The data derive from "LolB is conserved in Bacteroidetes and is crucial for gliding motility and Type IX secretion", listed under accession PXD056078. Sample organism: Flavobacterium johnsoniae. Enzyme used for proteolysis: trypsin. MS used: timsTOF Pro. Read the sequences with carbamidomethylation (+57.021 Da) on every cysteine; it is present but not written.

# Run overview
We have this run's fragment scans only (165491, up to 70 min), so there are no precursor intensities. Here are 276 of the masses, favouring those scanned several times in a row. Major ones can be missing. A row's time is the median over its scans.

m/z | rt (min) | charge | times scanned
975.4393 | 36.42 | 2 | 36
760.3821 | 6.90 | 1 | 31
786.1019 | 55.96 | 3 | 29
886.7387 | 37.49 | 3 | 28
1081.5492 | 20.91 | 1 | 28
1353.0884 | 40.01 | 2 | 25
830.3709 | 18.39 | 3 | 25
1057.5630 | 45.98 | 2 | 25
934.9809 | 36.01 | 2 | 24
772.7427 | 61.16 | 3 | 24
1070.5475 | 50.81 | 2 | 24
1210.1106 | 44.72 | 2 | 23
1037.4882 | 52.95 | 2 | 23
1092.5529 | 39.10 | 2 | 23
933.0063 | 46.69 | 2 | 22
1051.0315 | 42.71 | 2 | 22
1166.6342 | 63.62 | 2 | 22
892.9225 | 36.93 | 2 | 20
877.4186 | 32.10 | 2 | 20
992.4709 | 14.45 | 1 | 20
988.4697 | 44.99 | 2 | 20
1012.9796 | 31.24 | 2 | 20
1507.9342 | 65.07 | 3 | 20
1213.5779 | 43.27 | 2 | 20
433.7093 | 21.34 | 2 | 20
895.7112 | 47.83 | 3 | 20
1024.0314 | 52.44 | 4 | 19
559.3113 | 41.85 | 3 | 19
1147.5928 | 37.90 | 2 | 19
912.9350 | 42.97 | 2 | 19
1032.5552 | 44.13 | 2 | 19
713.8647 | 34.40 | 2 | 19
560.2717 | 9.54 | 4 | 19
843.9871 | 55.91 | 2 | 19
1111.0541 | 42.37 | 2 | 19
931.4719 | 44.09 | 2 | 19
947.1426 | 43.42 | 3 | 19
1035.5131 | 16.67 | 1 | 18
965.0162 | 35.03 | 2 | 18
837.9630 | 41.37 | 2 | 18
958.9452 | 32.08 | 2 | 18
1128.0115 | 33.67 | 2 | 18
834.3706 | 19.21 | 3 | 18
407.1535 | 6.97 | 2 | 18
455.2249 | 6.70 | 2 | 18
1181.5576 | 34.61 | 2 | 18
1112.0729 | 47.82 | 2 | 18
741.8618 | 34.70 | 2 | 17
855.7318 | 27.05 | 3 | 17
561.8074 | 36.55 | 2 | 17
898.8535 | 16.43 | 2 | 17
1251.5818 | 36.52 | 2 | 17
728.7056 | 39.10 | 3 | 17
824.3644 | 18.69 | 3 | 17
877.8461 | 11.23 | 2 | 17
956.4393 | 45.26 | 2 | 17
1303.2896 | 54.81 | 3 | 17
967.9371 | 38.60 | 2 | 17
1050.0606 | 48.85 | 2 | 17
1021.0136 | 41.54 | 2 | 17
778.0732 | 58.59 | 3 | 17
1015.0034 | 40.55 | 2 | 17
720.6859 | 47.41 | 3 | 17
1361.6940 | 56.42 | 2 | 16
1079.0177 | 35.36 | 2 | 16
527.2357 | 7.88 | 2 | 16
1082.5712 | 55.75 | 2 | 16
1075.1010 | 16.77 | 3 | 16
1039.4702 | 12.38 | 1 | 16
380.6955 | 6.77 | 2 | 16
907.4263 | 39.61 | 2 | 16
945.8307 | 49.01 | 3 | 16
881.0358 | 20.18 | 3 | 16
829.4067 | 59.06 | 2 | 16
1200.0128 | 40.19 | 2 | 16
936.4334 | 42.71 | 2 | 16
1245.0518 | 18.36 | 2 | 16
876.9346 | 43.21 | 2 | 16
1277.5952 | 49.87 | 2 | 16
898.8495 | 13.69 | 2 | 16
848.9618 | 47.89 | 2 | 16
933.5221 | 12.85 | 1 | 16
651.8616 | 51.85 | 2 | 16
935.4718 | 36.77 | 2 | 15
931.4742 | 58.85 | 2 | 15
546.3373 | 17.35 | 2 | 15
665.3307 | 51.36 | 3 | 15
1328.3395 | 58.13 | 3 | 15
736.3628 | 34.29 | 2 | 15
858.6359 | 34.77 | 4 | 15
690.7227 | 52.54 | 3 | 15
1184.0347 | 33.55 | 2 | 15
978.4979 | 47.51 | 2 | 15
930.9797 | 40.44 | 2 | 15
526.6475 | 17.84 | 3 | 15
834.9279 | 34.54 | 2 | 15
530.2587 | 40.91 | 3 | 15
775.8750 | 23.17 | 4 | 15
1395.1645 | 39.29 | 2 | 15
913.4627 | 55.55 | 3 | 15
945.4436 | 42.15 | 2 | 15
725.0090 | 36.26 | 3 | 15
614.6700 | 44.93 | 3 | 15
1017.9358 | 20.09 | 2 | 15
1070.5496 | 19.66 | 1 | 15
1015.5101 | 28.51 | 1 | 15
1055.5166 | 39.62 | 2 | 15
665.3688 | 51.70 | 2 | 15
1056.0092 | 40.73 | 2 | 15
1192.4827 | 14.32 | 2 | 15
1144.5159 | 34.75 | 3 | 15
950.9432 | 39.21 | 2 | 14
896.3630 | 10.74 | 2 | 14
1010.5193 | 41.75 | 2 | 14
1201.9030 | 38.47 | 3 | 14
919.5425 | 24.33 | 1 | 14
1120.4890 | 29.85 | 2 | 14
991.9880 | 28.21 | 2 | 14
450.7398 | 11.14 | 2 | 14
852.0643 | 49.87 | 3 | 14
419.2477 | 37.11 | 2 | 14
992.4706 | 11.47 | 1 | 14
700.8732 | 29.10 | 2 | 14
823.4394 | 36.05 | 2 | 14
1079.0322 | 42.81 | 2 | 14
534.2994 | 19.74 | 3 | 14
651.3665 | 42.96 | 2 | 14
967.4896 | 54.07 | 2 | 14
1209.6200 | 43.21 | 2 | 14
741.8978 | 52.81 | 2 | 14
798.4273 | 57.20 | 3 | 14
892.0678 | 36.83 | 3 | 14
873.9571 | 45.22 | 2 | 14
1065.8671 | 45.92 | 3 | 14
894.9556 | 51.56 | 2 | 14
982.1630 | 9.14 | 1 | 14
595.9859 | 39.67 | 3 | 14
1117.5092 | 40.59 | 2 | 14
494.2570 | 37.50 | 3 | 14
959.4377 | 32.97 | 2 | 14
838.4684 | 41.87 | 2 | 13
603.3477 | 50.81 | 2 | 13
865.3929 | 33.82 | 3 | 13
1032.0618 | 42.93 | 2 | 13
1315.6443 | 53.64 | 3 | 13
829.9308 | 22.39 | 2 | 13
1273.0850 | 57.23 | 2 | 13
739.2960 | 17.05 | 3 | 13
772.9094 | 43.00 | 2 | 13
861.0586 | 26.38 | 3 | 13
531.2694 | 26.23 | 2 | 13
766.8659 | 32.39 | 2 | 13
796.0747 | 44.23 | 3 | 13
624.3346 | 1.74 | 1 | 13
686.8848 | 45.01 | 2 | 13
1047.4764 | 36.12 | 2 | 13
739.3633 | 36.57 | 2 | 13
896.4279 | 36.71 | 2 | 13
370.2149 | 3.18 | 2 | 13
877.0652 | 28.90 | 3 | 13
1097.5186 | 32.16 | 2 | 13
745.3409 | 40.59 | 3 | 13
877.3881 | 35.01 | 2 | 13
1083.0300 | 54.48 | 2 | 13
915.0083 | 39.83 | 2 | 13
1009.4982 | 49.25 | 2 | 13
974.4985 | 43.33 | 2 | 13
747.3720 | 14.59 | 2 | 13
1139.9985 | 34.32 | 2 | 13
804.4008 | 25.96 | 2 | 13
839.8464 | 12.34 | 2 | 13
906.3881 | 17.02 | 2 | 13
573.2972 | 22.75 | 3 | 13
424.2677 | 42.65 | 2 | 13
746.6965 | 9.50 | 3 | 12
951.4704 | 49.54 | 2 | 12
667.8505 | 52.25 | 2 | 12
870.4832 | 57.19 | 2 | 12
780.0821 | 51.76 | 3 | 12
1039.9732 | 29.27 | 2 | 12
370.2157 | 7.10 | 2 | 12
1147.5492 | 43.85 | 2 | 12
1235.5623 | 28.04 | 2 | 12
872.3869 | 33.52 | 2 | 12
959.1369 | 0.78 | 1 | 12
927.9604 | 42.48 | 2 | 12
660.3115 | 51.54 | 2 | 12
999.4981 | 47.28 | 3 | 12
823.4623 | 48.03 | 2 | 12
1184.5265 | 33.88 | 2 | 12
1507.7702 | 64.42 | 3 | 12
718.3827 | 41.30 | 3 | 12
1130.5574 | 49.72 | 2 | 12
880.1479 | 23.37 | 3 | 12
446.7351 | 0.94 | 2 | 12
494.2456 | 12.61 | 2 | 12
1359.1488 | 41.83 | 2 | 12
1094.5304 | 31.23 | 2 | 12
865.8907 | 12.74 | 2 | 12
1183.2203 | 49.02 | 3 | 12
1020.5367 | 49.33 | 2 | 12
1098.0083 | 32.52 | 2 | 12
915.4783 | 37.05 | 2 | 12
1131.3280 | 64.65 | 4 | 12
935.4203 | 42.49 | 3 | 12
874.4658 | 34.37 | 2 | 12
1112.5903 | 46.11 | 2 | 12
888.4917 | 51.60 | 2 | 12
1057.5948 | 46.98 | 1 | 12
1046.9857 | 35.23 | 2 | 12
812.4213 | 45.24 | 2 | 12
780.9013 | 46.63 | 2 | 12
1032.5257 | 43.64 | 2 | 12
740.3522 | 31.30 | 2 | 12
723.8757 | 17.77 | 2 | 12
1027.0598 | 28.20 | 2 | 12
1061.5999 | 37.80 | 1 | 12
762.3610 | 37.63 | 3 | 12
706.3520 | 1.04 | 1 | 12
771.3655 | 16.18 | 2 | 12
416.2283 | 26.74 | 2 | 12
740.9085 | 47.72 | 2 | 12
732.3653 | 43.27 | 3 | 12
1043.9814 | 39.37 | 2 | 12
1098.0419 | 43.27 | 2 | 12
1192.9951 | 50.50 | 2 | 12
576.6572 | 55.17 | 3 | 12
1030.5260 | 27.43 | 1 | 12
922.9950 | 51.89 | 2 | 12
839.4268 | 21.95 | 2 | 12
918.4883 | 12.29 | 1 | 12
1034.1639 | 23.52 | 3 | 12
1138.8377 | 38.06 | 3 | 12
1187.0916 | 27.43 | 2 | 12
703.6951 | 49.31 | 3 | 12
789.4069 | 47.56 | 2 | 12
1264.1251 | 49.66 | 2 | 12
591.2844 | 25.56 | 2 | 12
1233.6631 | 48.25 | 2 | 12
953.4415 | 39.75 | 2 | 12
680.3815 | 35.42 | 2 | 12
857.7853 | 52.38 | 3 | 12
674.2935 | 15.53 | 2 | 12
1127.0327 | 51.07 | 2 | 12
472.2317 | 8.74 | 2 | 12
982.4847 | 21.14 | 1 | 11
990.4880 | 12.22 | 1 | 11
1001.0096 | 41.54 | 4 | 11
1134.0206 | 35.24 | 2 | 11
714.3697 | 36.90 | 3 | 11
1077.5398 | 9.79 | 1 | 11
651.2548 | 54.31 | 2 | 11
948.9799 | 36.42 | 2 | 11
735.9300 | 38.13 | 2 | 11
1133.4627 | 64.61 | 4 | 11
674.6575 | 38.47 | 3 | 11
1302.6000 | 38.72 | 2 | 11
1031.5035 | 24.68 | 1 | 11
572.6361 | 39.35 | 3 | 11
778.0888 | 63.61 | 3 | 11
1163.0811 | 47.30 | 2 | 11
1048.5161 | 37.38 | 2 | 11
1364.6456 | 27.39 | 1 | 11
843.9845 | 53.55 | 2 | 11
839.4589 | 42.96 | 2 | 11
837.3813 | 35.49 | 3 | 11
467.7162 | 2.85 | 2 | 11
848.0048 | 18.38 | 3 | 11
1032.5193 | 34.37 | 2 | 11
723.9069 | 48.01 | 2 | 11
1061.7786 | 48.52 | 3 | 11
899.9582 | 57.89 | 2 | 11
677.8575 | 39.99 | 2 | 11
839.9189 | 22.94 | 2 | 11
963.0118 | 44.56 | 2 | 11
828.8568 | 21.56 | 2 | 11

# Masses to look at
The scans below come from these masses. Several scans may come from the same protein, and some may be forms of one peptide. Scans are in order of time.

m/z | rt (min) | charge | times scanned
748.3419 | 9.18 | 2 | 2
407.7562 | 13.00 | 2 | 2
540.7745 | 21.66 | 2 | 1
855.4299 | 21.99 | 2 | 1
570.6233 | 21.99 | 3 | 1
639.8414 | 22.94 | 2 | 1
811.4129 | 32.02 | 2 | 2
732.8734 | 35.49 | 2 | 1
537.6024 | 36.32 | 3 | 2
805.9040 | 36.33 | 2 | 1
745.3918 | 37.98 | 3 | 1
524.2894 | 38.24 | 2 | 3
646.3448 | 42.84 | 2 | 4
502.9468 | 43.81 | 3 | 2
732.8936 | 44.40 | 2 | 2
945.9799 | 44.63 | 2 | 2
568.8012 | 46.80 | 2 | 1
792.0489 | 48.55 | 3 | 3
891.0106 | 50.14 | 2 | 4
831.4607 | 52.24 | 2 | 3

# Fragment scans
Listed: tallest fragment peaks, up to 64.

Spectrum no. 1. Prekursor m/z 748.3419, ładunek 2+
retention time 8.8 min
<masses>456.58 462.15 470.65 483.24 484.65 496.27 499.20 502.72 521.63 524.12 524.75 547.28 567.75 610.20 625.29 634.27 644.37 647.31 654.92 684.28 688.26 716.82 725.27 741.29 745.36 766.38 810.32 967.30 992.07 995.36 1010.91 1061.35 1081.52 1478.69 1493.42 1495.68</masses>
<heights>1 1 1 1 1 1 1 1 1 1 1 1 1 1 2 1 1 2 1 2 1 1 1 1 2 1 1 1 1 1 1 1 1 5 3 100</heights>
First choice: GYVEREDTNNNGK (tentative)
Fragment matches: [(647.31, "y6"), (1495.68, "prec")]

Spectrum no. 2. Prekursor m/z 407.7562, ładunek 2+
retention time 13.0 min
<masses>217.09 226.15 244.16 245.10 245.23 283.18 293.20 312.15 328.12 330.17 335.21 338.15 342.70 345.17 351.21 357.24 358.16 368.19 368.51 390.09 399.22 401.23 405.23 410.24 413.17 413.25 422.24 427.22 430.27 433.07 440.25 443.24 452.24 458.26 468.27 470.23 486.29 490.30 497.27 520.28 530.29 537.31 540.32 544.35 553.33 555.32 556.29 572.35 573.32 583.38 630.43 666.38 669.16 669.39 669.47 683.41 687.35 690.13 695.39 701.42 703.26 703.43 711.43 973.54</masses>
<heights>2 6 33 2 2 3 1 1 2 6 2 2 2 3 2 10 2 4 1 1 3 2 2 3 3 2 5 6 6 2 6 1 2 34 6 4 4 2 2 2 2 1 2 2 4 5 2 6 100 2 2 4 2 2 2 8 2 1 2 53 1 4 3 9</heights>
First choice: LKSELPK (confident)
Fragment matches: [(244.16, "y2"), (330.17, "internal SEL"), (342.70, "y6-NH3²⁺"), (351.21, "y6²⁺"), (357.24, "y3"), (427.22, "internal SELP"), (430.27, "a4"), (440.25, "b4-H2O"), (458.26, "b4"), (486.29, "y4"), (553.33, "b5-H2O"), (555.32, "y5-H2O"), (556.29, "y5-NH3"), (573.32, "y5"), (683.41, "y6-H2O"), (701.42, "y6")]

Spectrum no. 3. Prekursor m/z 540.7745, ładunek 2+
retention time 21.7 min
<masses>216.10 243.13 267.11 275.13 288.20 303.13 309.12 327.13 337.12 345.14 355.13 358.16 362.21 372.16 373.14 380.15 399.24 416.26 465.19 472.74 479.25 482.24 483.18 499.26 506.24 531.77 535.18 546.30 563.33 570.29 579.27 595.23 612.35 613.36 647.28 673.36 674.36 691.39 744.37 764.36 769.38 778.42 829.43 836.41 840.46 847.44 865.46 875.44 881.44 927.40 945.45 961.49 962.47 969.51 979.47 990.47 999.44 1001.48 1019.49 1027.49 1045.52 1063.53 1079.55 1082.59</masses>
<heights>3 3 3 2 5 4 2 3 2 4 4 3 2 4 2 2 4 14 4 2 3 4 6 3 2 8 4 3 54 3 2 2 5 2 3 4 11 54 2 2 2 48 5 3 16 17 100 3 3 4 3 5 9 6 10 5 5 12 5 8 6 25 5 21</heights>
First choice: TNSSQFQLR (confident)
Fragment matches: [(216.10, "b2"), (275.13, "a3"), (288.20, "y2"), (303.13, "b3"), (373.14, "b4-NH3"), (399.24, "y3-NH3"), (416.26, "y3"), (531.77, "prec-H2O²⁺"), (546.30, "y4-NH3"), (563.33, "y4"), (647.28, "b6-H2O"), (674.36, "y5-NH3"), (691.39, "y5"), (778.42, "y6"), (847.44, "y7-H2O"), (865.46, "y7"), (961.49, "y8-H2O"), (962.47, "y8-NH3")]

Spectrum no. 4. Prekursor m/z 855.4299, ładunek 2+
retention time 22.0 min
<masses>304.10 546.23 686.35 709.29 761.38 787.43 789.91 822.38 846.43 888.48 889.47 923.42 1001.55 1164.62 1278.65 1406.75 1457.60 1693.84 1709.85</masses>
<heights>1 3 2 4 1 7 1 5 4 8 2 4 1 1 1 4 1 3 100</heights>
First choice: MGDKNYITPTNNTIK (confident)
Fragment matches: [(304.10, "b3"), (546.23, "b5"), (709.29, "b6"), (787.43, "y7"), (789.91, "y14²⁺"), (822.38, "b7"), (846.43, "prec-H2O²⁺"), (888.48, "y8"), (923.42, "b8"), (1001.55, "y9"), (1164.62, "y10"), (1278.65, "y11"), (1406.75, "y12"), (1709.85, "prec")]

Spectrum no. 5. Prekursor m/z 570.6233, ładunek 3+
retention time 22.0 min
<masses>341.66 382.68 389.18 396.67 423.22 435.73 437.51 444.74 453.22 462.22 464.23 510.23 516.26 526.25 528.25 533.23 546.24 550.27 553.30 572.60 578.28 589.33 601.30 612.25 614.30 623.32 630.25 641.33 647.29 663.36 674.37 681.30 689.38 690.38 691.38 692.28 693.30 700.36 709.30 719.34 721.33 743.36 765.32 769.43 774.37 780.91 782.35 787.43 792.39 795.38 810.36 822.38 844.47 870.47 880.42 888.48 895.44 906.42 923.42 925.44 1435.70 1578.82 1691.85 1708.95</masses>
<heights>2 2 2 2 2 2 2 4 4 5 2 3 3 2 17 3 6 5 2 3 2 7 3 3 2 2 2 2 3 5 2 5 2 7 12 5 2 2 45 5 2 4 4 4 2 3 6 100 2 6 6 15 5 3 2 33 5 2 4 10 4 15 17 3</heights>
The same neutral mass as scan 4, in a different charge state and at about the same time. Recurring here: scan 4's b5, b6, b7, b8, y7 and y8.
First choice: MGDKNYITPTNNTIK (confident)
Fragment matches: [(435.73, "y8-H2O²⁺"), (444.74, "y8²⁺"), (453.22, "b8-H2O²⁺"), (462.22, "b8²⁺"), (546.24, "b5"), (589.33, "y5"), (641.33, "internal PTNNTI"), (681.30, "a6"), (690.38, "y6"), (692.28, "b6-NH3"), (709.30, "b6"), (769.43, "y7-H2O"), (780.91, "y14-H2O²⁺"), (787.43, "y7"), (822.38, "b7"), (870.47, "y8-H2O"), (888.48, "y8"), (895.44, "a8"), (906.42, "b8-NH3"), (923.42, "b8"), (1578.82, "y14")]

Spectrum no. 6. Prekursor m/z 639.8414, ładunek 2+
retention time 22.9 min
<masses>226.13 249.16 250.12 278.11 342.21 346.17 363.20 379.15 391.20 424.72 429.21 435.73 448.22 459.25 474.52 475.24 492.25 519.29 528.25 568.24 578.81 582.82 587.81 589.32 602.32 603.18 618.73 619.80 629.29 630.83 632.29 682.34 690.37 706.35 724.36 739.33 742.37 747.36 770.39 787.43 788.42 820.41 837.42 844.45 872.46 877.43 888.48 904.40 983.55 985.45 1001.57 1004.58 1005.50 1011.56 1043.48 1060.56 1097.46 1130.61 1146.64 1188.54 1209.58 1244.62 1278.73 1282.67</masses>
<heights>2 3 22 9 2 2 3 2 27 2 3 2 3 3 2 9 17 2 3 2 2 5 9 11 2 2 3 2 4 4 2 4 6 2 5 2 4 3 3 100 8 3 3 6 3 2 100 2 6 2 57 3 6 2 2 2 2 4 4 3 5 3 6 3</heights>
Relative to scan 4, the neutral mass is about 431.18 Da lighter. The peaks in common include that scan's y7, y8 and y9. Moved by the same mass: scan 4's b6 to 278.11 (b2 here), b7 to 391.20 (b3 here), b8 to 492.25 (b4 here).
First choice: NYITPTNNTIK (confident)
Fragment matches: [(250.12, "a2"), (278.11, "b2"), (363.20, "a3"), (391.20, "b3"), (492.25, "b4"), (528.25, "internal PTNNT"), (582.82, "y10²⁺"), (630.83, "prec-H2O²⁺"), (690.37, "y6"), (770.39, "y7-NH3"), (787.43, "y7"), (888.48, "y8"), (983.55, "y9-H2O"), (1001.57, "y9"), (1146.64, "y10-H2O")]

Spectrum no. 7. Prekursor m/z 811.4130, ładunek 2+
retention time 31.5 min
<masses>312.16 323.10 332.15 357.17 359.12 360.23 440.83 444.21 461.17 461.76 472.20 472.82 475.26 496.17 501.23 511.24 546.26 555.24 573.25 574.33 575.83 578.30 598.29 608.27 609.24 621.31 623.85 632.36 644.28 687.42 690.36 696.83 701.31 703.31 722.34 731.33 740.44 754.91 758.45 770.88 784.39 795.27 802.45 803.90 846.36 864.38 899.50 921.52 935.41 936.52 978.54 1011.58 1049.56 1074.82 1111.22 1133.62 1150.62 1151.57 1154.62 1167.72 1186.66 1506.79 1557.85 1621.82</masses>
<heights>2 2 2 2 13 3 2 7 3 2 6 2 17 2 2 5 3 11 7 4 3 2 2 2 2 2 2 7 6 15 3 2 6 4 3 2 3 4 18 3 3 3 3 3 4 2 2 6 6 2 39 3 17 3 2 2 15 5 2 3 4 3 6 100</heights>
First choice: DGADITAGYALVN[Deamidated]GKR (fairly confident)
Fragment matches: [(357.17, "internal GADI"), (359.12, "b4"), (360.23, "y3"), (444.21, "a5"), (472.20, "b5"), (475.26, "y4"), (555.24, "b6-H2O"), (573.25, "b6"), (574.33, "y5"), (623.85, "y12-NH3²⁺"), (632.36, "y12²⁺"), (644.28, "b7"), (687.42, "y6"), (701.31, "b8"), (758.45, "y7"), (846.36, "b9-H2O"), (864.38, "b9"), (921.52, "y8"), (935.41, "b10"), (978.54, "y9"), (1049.56, "y10"), (1150.62, "y11"), (1506.79, "y15"), (1621.82, "prec")]

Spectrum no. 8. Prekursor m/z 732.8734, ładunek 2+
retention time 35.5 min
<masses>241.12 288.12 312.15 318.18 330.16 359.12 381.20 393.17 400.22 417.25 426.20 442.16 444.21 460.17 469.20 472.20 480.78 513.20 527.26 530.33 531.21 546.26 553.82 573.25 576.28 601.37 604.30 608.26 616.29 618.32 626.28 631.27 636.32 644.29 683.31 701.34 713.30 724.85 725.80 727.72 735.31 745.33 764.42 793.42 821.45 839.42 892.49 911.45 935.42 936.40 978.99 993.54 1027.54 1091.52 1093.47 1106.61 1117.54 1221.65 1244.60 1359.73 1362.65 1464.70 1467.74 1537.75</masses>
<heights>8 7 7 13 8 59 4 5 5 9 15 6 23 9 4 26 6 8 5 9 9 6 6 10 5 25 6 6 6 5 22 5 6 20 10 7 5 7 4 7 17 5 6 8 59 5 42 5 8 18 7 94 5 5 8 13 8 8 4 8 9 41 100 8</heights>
Compared with scan 7, the neutral mass is about 157.08 Da lighter. Recurring here: scan 7's b4, b5, b6, b7 and b10. Moved by the same mass: scan 7's y4 to 318.18 (y3 here), y5 to 417.25 (y4 here), y6 to 530.33 (y5 here), y7 to 601.37 (y6 here), y9 to 821.45 (y8 here).
First choice: DGADITAGYALVNGK (confident)
Fragment matches: [(318.18, "y3"), (359.12, "b4"), (400.22, "y4-NH3"), (417.25, "y4"), (444.21, "a5"), (472.20, "b5"), (530.33, "y5"), (553.82, "y11²⁺"), (573.25, "b6"), (601.37, "y6"), (626.28, "b7-H2O"), (644.29, "b7"), (683.31, "b8-H2O"), (764.42, "y7"), (821.45, "y8"), (892.49, "y9"), (935.42, "b10"), (993.54, "y10"), (1106.61, "y11"), (1221.65, "y12"), (1244.60, "b13-NH3")]

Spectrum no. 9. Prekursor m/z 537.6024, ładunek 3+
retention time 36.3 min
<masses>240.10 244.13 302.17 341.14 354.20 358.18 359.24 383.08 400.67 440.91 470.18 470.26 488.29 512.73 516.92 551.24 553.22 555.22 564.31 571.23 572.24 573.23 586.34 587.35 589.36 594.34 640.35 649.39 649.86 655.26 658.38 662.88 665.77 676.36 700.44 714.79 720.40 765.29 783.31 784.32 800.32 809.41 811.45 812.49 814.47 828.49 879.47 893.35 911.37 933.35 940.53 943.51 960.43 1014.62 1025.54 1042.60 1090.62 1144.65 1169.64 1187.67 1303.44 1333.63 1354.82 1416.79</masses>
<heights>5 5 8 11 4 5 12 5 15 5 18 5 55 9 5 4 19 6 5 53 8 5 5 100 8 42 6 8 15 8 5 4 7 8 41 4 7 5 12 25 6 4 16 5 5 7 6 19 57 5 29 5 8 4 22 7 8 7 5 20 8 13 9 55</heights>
First choice: SHNMTPDQIVEAIR (confident)
Fragment matches: [(341.14, "internal PDQ"), (359.24, "y3"), (470.18, "b4"), (470.26, "internal QIVE"), (488.29, "y4"), (512.73, "b9²⁺"), (553.22, "b5-H2O"), (571.23, "b5"), (587.35, "y5"), (700.44, "y6"), (765.29, "b7-H2O"), (783.31, "b7"), (811.45, "y7-NH3"), (828.49, "y7"), (893.35, "b8-H2O"), (911.37, "b8"), (943.51, "y8")]

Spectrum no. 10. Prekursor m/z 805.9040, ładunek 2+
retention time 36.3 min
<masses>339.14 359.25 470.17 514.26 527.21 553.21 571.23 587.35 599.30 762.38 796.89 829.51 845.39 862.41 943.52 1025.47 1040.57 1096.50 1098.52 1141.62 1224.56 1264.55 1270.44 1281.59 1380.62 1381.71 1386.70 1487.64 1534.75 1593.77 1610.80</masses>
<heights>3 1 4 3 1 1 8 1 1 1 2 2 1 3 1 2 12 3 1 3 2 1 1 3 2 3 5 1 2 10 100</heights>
The same neutral mass as scan 9, in a different charge state and at about the same time. Recurring here: that scan's b4, b5, y3, y5 and y8.
First choice: SHNMTPDQIVEAIR (confident)
Fragment matches: [(339.14, "b3"), (359.25, "y3"), (470.17, "b4"), (553.21, "b5-H2O"), (571.23, "b5"), (587.35, "y5"), (762.38, "y13²⁺"), (796.89, "prec-H2O²⁺"), (943.52, "y8"), (1040.57, "y9"), (1141.62, "y10"), (1386.70, "y12")]
Probably mixed in: TQVGQAYNSFYGFK, 2+, precursor 805.39. Ions: b8 862.41, y8 1025.47, b10 1096.50, y10 1224.56, y11 1281.59

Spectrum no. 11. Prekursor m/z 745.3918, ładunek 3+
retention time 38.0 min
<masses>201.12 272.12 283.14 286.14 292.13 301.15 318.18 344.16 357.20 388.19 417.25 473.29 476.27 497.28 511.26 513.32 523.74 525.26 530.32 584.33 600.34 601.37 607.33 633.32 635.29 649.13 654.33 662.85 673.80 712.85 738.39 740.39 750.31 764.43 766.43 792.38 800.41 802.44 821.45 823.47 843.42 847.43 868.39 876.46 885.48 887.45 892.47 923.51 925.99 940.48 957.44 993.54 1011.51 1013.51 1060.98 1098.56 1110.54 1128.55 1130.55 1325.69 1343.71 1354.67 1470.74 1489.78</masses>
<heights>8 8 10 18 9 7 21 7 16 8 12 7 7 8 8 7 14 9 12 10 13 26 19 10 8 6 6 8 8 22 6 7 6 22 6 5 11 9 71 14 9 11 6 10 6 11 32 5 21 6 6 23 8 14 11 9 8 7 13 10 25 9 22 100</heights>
Compared with scan 8, this peptide measures about 769.42 Da heavier. Shared peaks include that scan's y3, y4, y6, y7, y8, y9 and y10. Shifted by that mass: scan 8's b4 to 1128.55 (b12 here).
First choice: LGDVASVKDGADITAGYALVNGK (confident)
Fragment matches: [(272.12, "internal GDV"), (286.14, "b3"), (292.13, "internal AGY"), (301.15, "y3-NH3"), (318.18, "y3"), (417.25, "y4"), (497.28, "y10²⁺"), (525.26, "b6-H2O"), (584.33, "y6-NH3"), (601.37, "y6"), (662.85, "b14-H2O²⁺"), (764.43, "y7"), (821.45, "y8"), (885.48, "b9"), (892.47, "y9"), (993.54, "y10"), (1013.51, "b11"), (1110.54, "b12-H2O"), (1128.55, "b12"), (1470.74, "b16")]

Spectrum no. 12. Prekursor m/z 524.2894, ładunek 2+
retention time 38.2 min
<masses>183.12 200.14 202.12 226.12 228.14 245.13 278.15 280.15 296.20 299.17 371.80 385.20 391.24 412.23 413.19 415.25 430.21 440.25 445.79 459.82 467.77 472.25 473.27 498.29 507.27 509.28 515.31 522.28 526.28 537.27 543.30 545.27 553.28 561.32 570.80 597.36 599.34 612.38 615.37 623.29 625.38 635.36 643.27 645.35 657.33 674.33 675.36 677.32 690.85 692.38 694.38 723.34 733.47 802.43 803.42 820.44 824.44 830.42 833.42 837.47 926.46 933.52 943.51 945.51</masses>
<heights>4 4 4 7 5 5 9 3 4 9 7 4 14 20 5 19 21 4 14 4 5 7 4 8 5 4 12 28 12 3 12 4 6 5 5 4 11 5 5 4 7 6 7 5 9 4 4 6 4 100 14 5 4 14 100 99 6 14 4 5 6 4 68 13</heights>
First choice: NIQGLMIMK (confident)
Fragment matches: [(200.14, "a2"), (245.13, "internal LM"), (278.15, "y2"), (391.24, "y3"), (430.21, "internal QGLM"), (509.28, "b5-NH3"), (522.28, "y4"), (635.36, "y5"), (692.38, "y6"), (803.42, "y7-NH3"), (820.44, "y7"), (933.52, "y8")]

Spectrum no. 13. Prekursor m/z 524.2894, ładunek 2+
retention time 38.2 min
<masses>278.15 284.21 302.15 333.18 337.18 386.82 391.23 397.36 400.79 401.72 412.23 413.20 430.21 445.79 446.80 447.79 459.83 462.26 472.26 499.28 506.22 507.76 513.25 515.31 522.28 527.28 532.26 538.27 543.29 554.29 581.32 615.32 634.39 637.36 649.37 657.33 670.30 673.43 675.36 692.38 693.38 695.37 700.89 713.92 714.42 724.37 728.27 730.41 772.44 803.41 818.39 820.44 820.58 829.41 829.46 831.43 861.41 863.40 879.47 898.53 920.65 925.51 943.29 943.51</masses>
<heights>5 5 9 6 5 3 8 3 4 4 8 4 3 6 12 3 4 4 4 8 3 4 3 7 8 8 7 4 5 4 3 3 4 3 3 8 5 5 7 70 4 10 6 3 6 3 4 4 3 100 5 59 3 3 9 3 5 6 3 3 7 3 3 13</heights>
The same precursor as scan 12 and at about the same time. Shared peaks include scan 12's y2, y3, y4, y6 and y7.
First choice: NIQGLMIMK (confident)
Fragment matches: [(278.15, "y2"), (302.15, "internal GLM"), (391.23, "y3"), (430.21, "internal QGLM"), (522.28, "y4"), (657.33, "b6"), (675.36, "y6-NH3"), (692.38, "y6"), (803.41, "y7-NH3"), (820.44, "y7")]

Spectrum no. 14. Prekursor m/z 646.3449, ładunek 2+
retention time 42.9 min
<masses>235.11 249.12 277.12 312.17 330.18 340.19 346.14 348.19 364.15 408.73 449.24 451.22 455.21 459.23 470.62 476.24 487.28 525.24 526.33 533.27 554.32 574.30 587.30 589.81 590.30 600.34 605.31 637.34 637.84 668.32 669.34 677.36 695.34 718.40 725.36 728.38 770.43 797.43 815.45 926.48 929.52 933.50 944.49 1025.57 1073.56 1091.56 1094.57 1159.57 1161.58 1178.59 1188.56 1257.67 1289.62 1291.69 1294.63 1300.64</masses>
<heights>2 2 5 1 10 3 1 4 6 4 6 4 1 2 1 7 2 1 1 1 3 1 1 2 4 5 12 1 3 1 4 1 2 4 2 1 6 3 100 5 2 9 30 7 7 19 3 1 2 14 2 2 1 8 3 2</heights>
First choice: LSFEPIELTDK (confident)
Fragment matches: [(235.11, "internal SF"), (249.12, "internal FE-CO"), (277.12, "internal FE"), (330.18, "b3-H2O"), (340.19, "internal EPI"), (346.14, "internal SFE-H2O"), (348.19, "b3"), (364.15, "internal SFE"), (459.23, "b4-H2O"), (554.32, "internal PIELT"), (574.30, "b5"), (587.30, "y5-H2O"), (589.81, "y10²⁺"), (605.31, "y5"), (637.34, "prec-H2O²⁺"), (669.34, "internal PIELTD"), (718.40, "y6"), (815.45, "y7"), (926.48, "y8-H2O"), (944.49, "y8"), (1073.56, "y9-H2O"), (1091.56, "y9"), (1161.58, "y10-NH3"), (1178.59, "y10")]

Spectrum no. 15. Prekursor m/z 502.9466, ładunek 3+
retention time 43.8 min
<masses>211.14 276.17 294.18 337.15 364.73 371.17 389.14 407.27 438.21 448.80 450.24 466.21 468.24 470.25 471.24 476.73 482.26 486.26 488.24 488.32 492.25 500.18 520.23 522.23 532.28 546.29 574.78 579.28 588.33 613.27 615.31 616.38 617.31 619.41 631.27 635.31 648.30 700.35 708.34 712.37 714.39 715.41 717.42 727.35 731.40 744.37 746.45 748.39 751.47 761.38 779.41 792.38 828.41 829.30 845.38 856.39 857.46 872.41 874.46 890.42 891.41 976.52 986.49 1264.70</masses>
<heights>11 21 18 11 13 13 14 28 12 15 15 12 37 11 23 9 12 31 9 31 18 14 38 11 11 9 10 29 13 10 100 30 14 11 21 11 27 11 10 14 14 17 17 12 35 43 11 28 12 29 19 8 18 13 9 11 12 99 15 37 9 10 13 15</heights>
First choice: EIKDFEQIPLFK (fairly confident)
Fragment matches: [(276.17, "y2-H2O"), (294.18, "y2"), (407.27, "y3"), (468.24, "b4-H2O"), (486.26, "b4"), (615.31, "b5-H2O"), (744.37, "b6-H2O"), (857.46, "y7-NH3"), (872.41, "b7-H2O"), (890.42, "b7"), (986.49, "b8-NH3"), (1264.70, "y10")]

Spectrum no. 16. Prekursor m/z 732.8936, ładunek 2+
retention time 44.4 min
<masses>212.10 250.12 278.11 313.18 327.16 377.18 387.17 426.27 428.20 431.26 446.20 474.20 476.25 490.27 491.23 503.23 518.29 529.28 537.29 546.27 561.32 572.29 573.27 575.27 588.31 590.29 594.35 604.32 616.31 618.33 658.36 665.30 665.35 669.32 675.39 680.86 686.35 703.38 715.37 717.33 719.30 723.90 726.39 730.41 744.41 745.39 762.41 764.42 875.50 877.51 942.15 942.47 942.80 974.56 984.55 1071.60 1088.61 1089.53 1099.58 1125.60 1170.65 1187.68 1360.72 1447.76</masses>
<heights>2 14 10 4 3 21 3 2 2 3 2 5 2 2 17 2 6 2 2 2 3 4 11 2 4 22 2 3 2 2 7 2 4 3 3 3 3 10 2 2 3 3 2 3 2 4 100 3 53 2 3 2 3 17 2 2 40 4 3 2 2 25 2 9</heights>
First choice: NYVNVLPFSNGIK (confident)
Fragment matches: [(250.12, "a2"), (278.11, "b2"), (313.18, "internal VNV"), (377.18, "b3"), (426.27, "internal VNVL"), (431.26, "y4"), (446.20, "internal PFSN"), (474.20, "b4-NH3"), (476.25, "internal YVNV"), (491.23, "b4"), (518.29, "y5"), (573.27, "b5-NH3"), (590.29, "b5"), (594.35, "y11²⁺"), (616.31, "internal PFSNGI"), (665.35, "y6"), (686.35, "b6-NH3"), (703.38, "b6"), (723.90, "prec-H2O²⁺"), (744.41, "y7-H2O"), (745.39, "y7-NH3"), (762.41, "y7"), (875.50, "y8"), (974.56, "y9"), (1088.61, "y10"), (1170.65, "y11-NH3"), (1187.68, "y11")]

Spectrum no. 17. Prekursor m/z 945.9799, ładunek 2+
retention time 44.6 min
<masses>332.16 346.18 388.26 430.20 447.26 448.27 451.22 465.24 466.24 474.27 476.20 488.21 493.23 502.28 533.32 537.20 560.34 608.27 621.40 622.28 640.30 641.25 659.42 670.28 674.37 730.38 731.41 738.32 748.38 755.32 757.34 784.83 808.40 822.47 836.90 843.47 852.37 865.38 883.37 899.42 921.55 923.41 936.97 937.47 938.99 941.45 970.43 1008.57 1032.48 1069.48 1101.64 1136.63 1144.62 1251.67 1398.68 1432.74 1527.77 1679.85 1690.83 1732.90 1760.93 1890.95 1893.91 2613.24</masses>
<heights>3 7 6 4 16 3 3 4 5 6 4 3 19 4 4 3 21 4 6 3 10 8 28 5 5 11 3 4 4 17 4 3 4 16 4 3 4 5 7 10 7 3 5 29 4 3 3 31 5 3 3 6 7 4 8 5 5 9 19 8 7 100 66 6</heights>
First choice: LSYEFDQSVYVINSVK (confident)
Fragment matches: [(346.18, "b3-H2O"), (447.26, "y4"), (465.24, "a4"), (493.23, "b4"), (560.34, "y5"), (622.28, "b5-H2O"), (640.30, "b5"), (659.42, "y6"), (755.32, "b6"), (822.47, "y7"), (836.90, "y14-H2O²⁺"), (865.38, "b7-H2O"), (883.37, "b7"), (921.55, "y8"), (936.97, "prec-H2O²⁺"), (937.47, "prec-NH3²⁺"), (970.43, "b8"), (1008.57, "y9"), (1069.48, "b9"), (1136.63, "y10"), (1251.67, "y11"), (1527.77, "y13"), (1690.83, "y14"), (1890.95, "prec")]
Probably mixed in: LVFTASEIDNTEAIIQK, 2+, precursor 946.50. Ions: y3 388.26, b7 748.38, y10 1144.62, y15 1679.85

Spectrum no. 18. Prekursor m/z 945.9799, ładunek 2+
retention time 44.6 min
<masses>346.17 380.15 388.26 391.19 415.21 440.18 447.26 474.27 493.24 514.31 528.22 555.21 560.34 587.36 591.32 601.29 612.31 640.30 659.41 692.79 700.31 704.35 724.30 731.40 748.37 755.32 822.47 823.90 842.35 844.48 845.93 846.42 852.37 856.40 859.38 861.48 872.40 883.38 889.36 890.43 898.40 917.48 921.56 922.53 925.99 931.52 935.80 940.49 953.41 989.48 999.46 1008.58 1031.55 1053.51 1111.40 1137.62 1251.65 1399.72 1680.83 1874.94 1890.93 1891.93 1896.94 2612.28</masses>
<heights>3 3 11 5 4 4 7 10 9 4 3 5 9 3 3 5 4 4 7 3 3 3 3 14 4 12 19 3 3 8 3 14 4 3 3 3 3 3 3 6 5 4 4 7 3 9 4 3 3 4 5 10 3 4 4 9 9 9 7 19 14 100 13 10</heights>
Same precursor as scan 17 and at about the same time. Recurring here: that scan's b7, y4, y5, y6, y7, y8, y9 and y11.
First choice: LSYEFDQSVYVINSVK (confident)
Fragment matches: [(346.17, "b3-H2O"), (380.15, "internal SYE"), (440.18, "internal YEF"), (447.26, "y4"), (493.24, "b4"), (555.21, "internal YEFD"), (560.34, "y5"), (612.31, "a5"), (640.30, "b5"), (659.41, "y6"), (755.32, "b6"), (822.47, "y7"), (845.93, "y14²⁺"), (883.38, "b7"), (921.56, "y8"), (953.41, "b8-NH3"), (1008.58, "y9"), (1251.65, "y11")]

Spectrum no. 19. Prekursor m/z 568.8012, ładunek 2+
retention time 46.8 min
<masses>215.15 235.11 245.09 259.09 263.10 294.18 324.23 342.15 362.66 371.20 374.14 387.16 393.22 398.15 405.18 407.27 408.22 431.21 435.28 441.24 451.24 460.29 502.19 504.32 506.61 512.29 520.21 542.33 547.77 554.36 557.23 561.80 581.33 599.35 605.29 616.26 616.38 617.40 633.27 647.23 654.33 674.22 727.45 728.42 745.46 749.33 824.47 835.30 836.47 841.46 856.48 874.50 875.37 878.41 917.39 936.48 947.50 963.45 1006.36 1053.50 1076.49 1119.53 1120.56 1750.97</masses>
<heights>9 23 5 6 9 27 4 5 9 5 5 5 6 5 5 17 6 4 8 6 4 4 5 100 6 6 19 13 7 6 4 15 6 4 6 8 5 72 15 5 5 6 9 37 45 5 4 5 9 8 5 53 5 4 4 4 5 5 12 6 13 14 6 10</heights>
First choice: DFEQIPLFK (confident)
Fragment matches: [(235.11, "a2"), (245.09, "b2-H2O"), (263.10, "b2"), (294.18, "y2"), (324.23, "internal IPL"), (371.20, "internal EQI"), (374.14, "b3-H2O"), (405.18, "internal FEQ"), (407.27, "y3"), (502.19, "b4-H2O"), (504.32, "y4"), (520.21, "b4"), (616.26, "b5-NH3"), (617.40, "y5"), (745.46, "y6"), (856.48, "y7-H2O"), (874.50, "y7")]

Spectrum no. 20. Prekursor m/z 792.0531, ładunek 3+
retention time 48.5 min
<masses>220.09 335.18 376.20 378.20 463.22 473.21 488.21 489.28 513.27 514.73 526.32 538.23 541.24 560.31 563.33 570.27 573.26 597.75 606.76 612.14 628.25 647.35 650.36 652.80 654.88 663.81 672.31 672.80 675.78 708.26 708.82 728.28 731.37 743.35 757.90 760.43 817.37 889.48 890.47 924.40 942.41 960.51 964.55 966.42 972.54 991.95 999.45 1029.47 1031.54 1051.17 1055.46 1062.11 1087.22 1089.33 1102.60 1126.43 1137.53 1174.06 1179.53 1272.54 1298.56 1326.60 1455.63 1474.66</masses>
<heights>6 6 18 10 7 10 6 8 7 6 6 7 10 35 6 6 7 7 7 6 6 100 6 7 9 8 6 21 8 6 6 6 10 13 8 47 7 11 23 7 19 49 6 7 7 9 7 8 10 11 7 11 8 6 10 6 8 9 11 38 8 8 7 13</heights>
First choice: LTYYEGTNMAQAAAELSALSNR (confident)
Fragment matches: [(376.20, "y3"), (378.20, "b3"), (489.28, "y4"), (560.31, "y5"), (647.35, "y6"), (760.43, "y7"), (889.48, "y8"), (924.40, "b8-H2O"), (942.41, "b8"), (960.51, "y9"), (1031.54, "y10"), (1055.46, "b9-H2O"), (1102.60, "y11"), (1272.54, "b11")]

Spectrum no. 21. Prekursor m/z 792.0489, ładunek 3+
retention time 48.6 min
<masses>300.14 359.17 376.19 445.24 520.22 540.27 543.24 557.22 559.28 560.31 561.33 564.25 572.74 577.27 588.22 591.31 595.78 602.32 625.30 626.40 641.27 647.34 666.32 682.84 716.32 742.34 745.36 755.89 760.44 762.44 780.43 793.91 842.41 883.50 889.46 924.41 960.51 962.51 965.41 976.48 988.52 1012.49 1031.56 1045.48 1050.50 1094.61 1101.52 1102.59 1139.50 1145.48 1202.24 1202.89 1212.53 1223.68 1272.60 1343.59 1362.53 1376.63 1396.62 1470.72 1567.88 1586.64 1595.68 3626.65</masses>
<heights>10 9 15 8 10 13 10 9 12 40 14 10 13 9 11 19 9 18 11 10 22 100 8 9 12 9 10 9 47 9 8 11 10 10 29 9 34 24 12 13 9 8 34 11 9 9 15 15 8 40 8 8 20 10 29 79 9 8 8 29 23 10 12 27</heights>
The same precursor as scan 20 and at about the same time. The peaks in common include that scan's y3, y5, y6, y7, y8, y9, y10 and y11.
First choice: LTYYEGTNMAQAAAELSALSNR (fairly confident)
Fragment matches: [(376.19, "y3"), (445.24, "y8²⁺"), (557.22, "internal TYYE"), (560.31, "y5"), (647.34, "y6"), (666.32, "y19³⁺"), (760.44, "y7"), (889.46, "y8"), (924.41, "b8-H2O"), (960.51, "y9"), (1031.56, "y10"), (1102.59, "y11"), (1343.59, "b12"), (1396.62, "b13-H2O")]

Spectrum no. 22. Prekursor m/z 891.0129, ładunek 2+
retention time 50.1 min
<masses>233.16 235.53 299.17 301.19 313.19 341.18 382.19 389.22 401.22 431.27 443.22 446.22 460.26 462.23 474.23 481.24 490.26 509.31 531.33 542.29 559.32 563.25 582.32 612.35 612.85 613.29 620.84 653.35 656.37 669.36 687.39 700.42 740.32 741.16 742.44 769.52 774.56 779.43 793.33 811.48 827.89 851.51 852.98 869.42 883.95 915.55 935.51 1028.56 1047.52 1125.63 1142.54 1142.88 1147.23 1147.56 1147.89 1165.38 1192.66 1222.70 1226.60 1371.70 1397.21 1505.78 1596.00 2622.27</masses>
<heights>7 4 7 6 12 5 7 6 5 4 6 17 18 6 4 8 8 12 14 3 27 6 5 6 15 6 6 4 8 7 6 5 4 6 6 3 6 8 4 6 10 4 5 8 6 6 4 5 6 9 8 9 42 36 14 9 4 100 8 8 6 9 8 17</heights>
First choice: IQAVFPPGTQPPFIIR (tentative)
Fragment matches: [(299.17, "internal QAV"), (313.19, "b3"), (481.24, "internal PPGTQ"), (531.33, "y4-NH3"), (542.29, "b5-NH3"), (559.32, "b5"), (656.37, "b6"), (1125.63, "y10"), (1222.70, "y11")]

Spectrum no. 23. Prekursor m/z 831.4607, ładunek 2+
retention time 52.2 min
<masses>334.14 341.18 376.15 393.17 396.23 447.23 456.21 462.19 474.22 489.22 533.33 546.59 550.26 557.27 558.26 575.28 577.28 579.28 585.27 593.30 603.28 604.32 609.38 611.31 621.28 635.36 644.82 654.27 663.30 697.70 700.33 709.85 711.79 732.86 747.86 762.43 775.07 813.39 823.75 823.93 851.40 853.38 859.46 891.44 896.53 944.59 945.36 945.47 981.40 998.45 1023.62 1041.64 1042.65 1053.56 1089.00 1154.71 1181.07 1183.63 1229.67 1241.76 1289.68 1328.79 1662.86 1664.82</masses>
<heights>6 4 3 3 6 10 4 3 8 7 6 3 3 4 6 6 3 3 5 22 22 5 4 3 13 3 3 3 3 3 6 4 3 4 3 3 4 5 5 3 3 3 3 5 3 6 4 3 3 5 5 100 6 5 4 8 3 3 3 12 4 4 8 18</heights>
First choice: FDASSLPIGQLVLSSK (fairly confident)
Fragment matches: [(334.14, "b3"), (396.23, "internal PIGQ"), (533.33, "y5"), (603.28, "b6-H2O"), (621.28, "b6"), (700.33, "b7-H2O"), (944.59, "y9"), (1023.62, "y10-H2O"), (1041.64, "y10"), (1154.71, "y11"), (1241.76, "y12"), (1328.79, "y13")]

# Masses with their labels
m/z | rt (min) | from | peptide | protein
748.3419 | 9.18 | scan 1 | GYVEREDTNNNGK (uncertain) | Acriflavin resistance protein (A5FBY4), if the peptide is right
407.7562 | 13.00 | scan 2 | LKSELPK | Acriflavin resistance protein (A5FBY4)
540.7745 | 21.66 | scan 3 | TNSSQFQLR | Acriflavin resistance protein (A5FBY4)
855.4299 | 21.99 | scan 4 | MGDKNYITPTNNTIK | Acriflavin resistance protein (A5FBY4)
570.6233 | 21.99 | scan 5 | MGDKNYITPTNNTIK | Acriflavin resistance protein (A5FBY4)
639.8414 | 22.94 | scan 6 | NYITPTNNTIK | Acriflavin resistance protein (A5FBY4)
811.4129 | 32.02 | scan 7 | DGADITAGYALVN[Deamidated]GKR | Acriflavin resistance protein (A5FBY4)
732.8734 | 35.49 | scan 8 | DGADITAGYALVNGK | Acriflavin resistance protein (A5FBY4)
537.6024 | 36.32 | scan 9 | SHNMTPDQIVEAIR | Acriflavin resistance protein (A5FBY4)
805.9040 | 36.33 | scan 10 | SHNMTPDQIVEAIR | Acriflavin resistance protein (A5FBY4)
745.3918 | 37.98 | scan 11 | LGDVASVKDGADITAGYALVNGK | Acriflavin resistance protein (A5FBY4)
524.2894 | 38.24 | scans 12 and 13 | NIQGLMIMK | Acriflavin resistance protein (A5FBY4)
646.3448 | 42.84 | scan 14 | LSFEPIELTDK | Acriflavin resistance protein (A5FBY4)
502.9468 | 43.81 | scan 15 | EIKDFEQIPLFK | Acriflavin resistance protein (A5FBY4)
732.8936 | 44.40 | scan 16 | NYVNVLPFSNGIK | Acriflavin resistance protein (A5FBY4)
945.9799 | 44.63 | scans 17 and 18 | LSYEFDQSVYVINSVK | Acriflavin resistance protein (A5FBY4)
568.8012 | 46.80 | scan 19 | DFEQIPLFK | Acriflavin resistance protein (A5FBY4)
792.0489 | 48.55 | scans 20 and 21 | LTYYEGTNMAQAAAELSALSNR | Acriflavin resistance protein (A5FBY4)
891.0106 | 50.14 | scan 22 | IQAVFPPGTQPPFIIR (uncertain) | Acriflavin resistance protein (A5FBY4), if the peptide is right
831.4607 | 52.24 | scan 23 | FDASSLPIGQLVLSSK | Acriflavin resistance protein (A5FBY4)

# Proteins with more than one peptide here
- Scans 2, 3, 4, 5, 6, 7, 8, 9, 10, 11, 12, 13, 14, 15, 16, 17, 18, 19, 20, 21 and 23: 16 peptides of Acriflavin resistance protein (Fjoh_4285, A5FBY4). These scans cover residues 66-78, 84-114, 131-146, 195-208, 221-247, 255-278, 299-305, 316-331, 591-599 and 693-703 of its 1095 residues. Scans 1 and 22 may belong here too.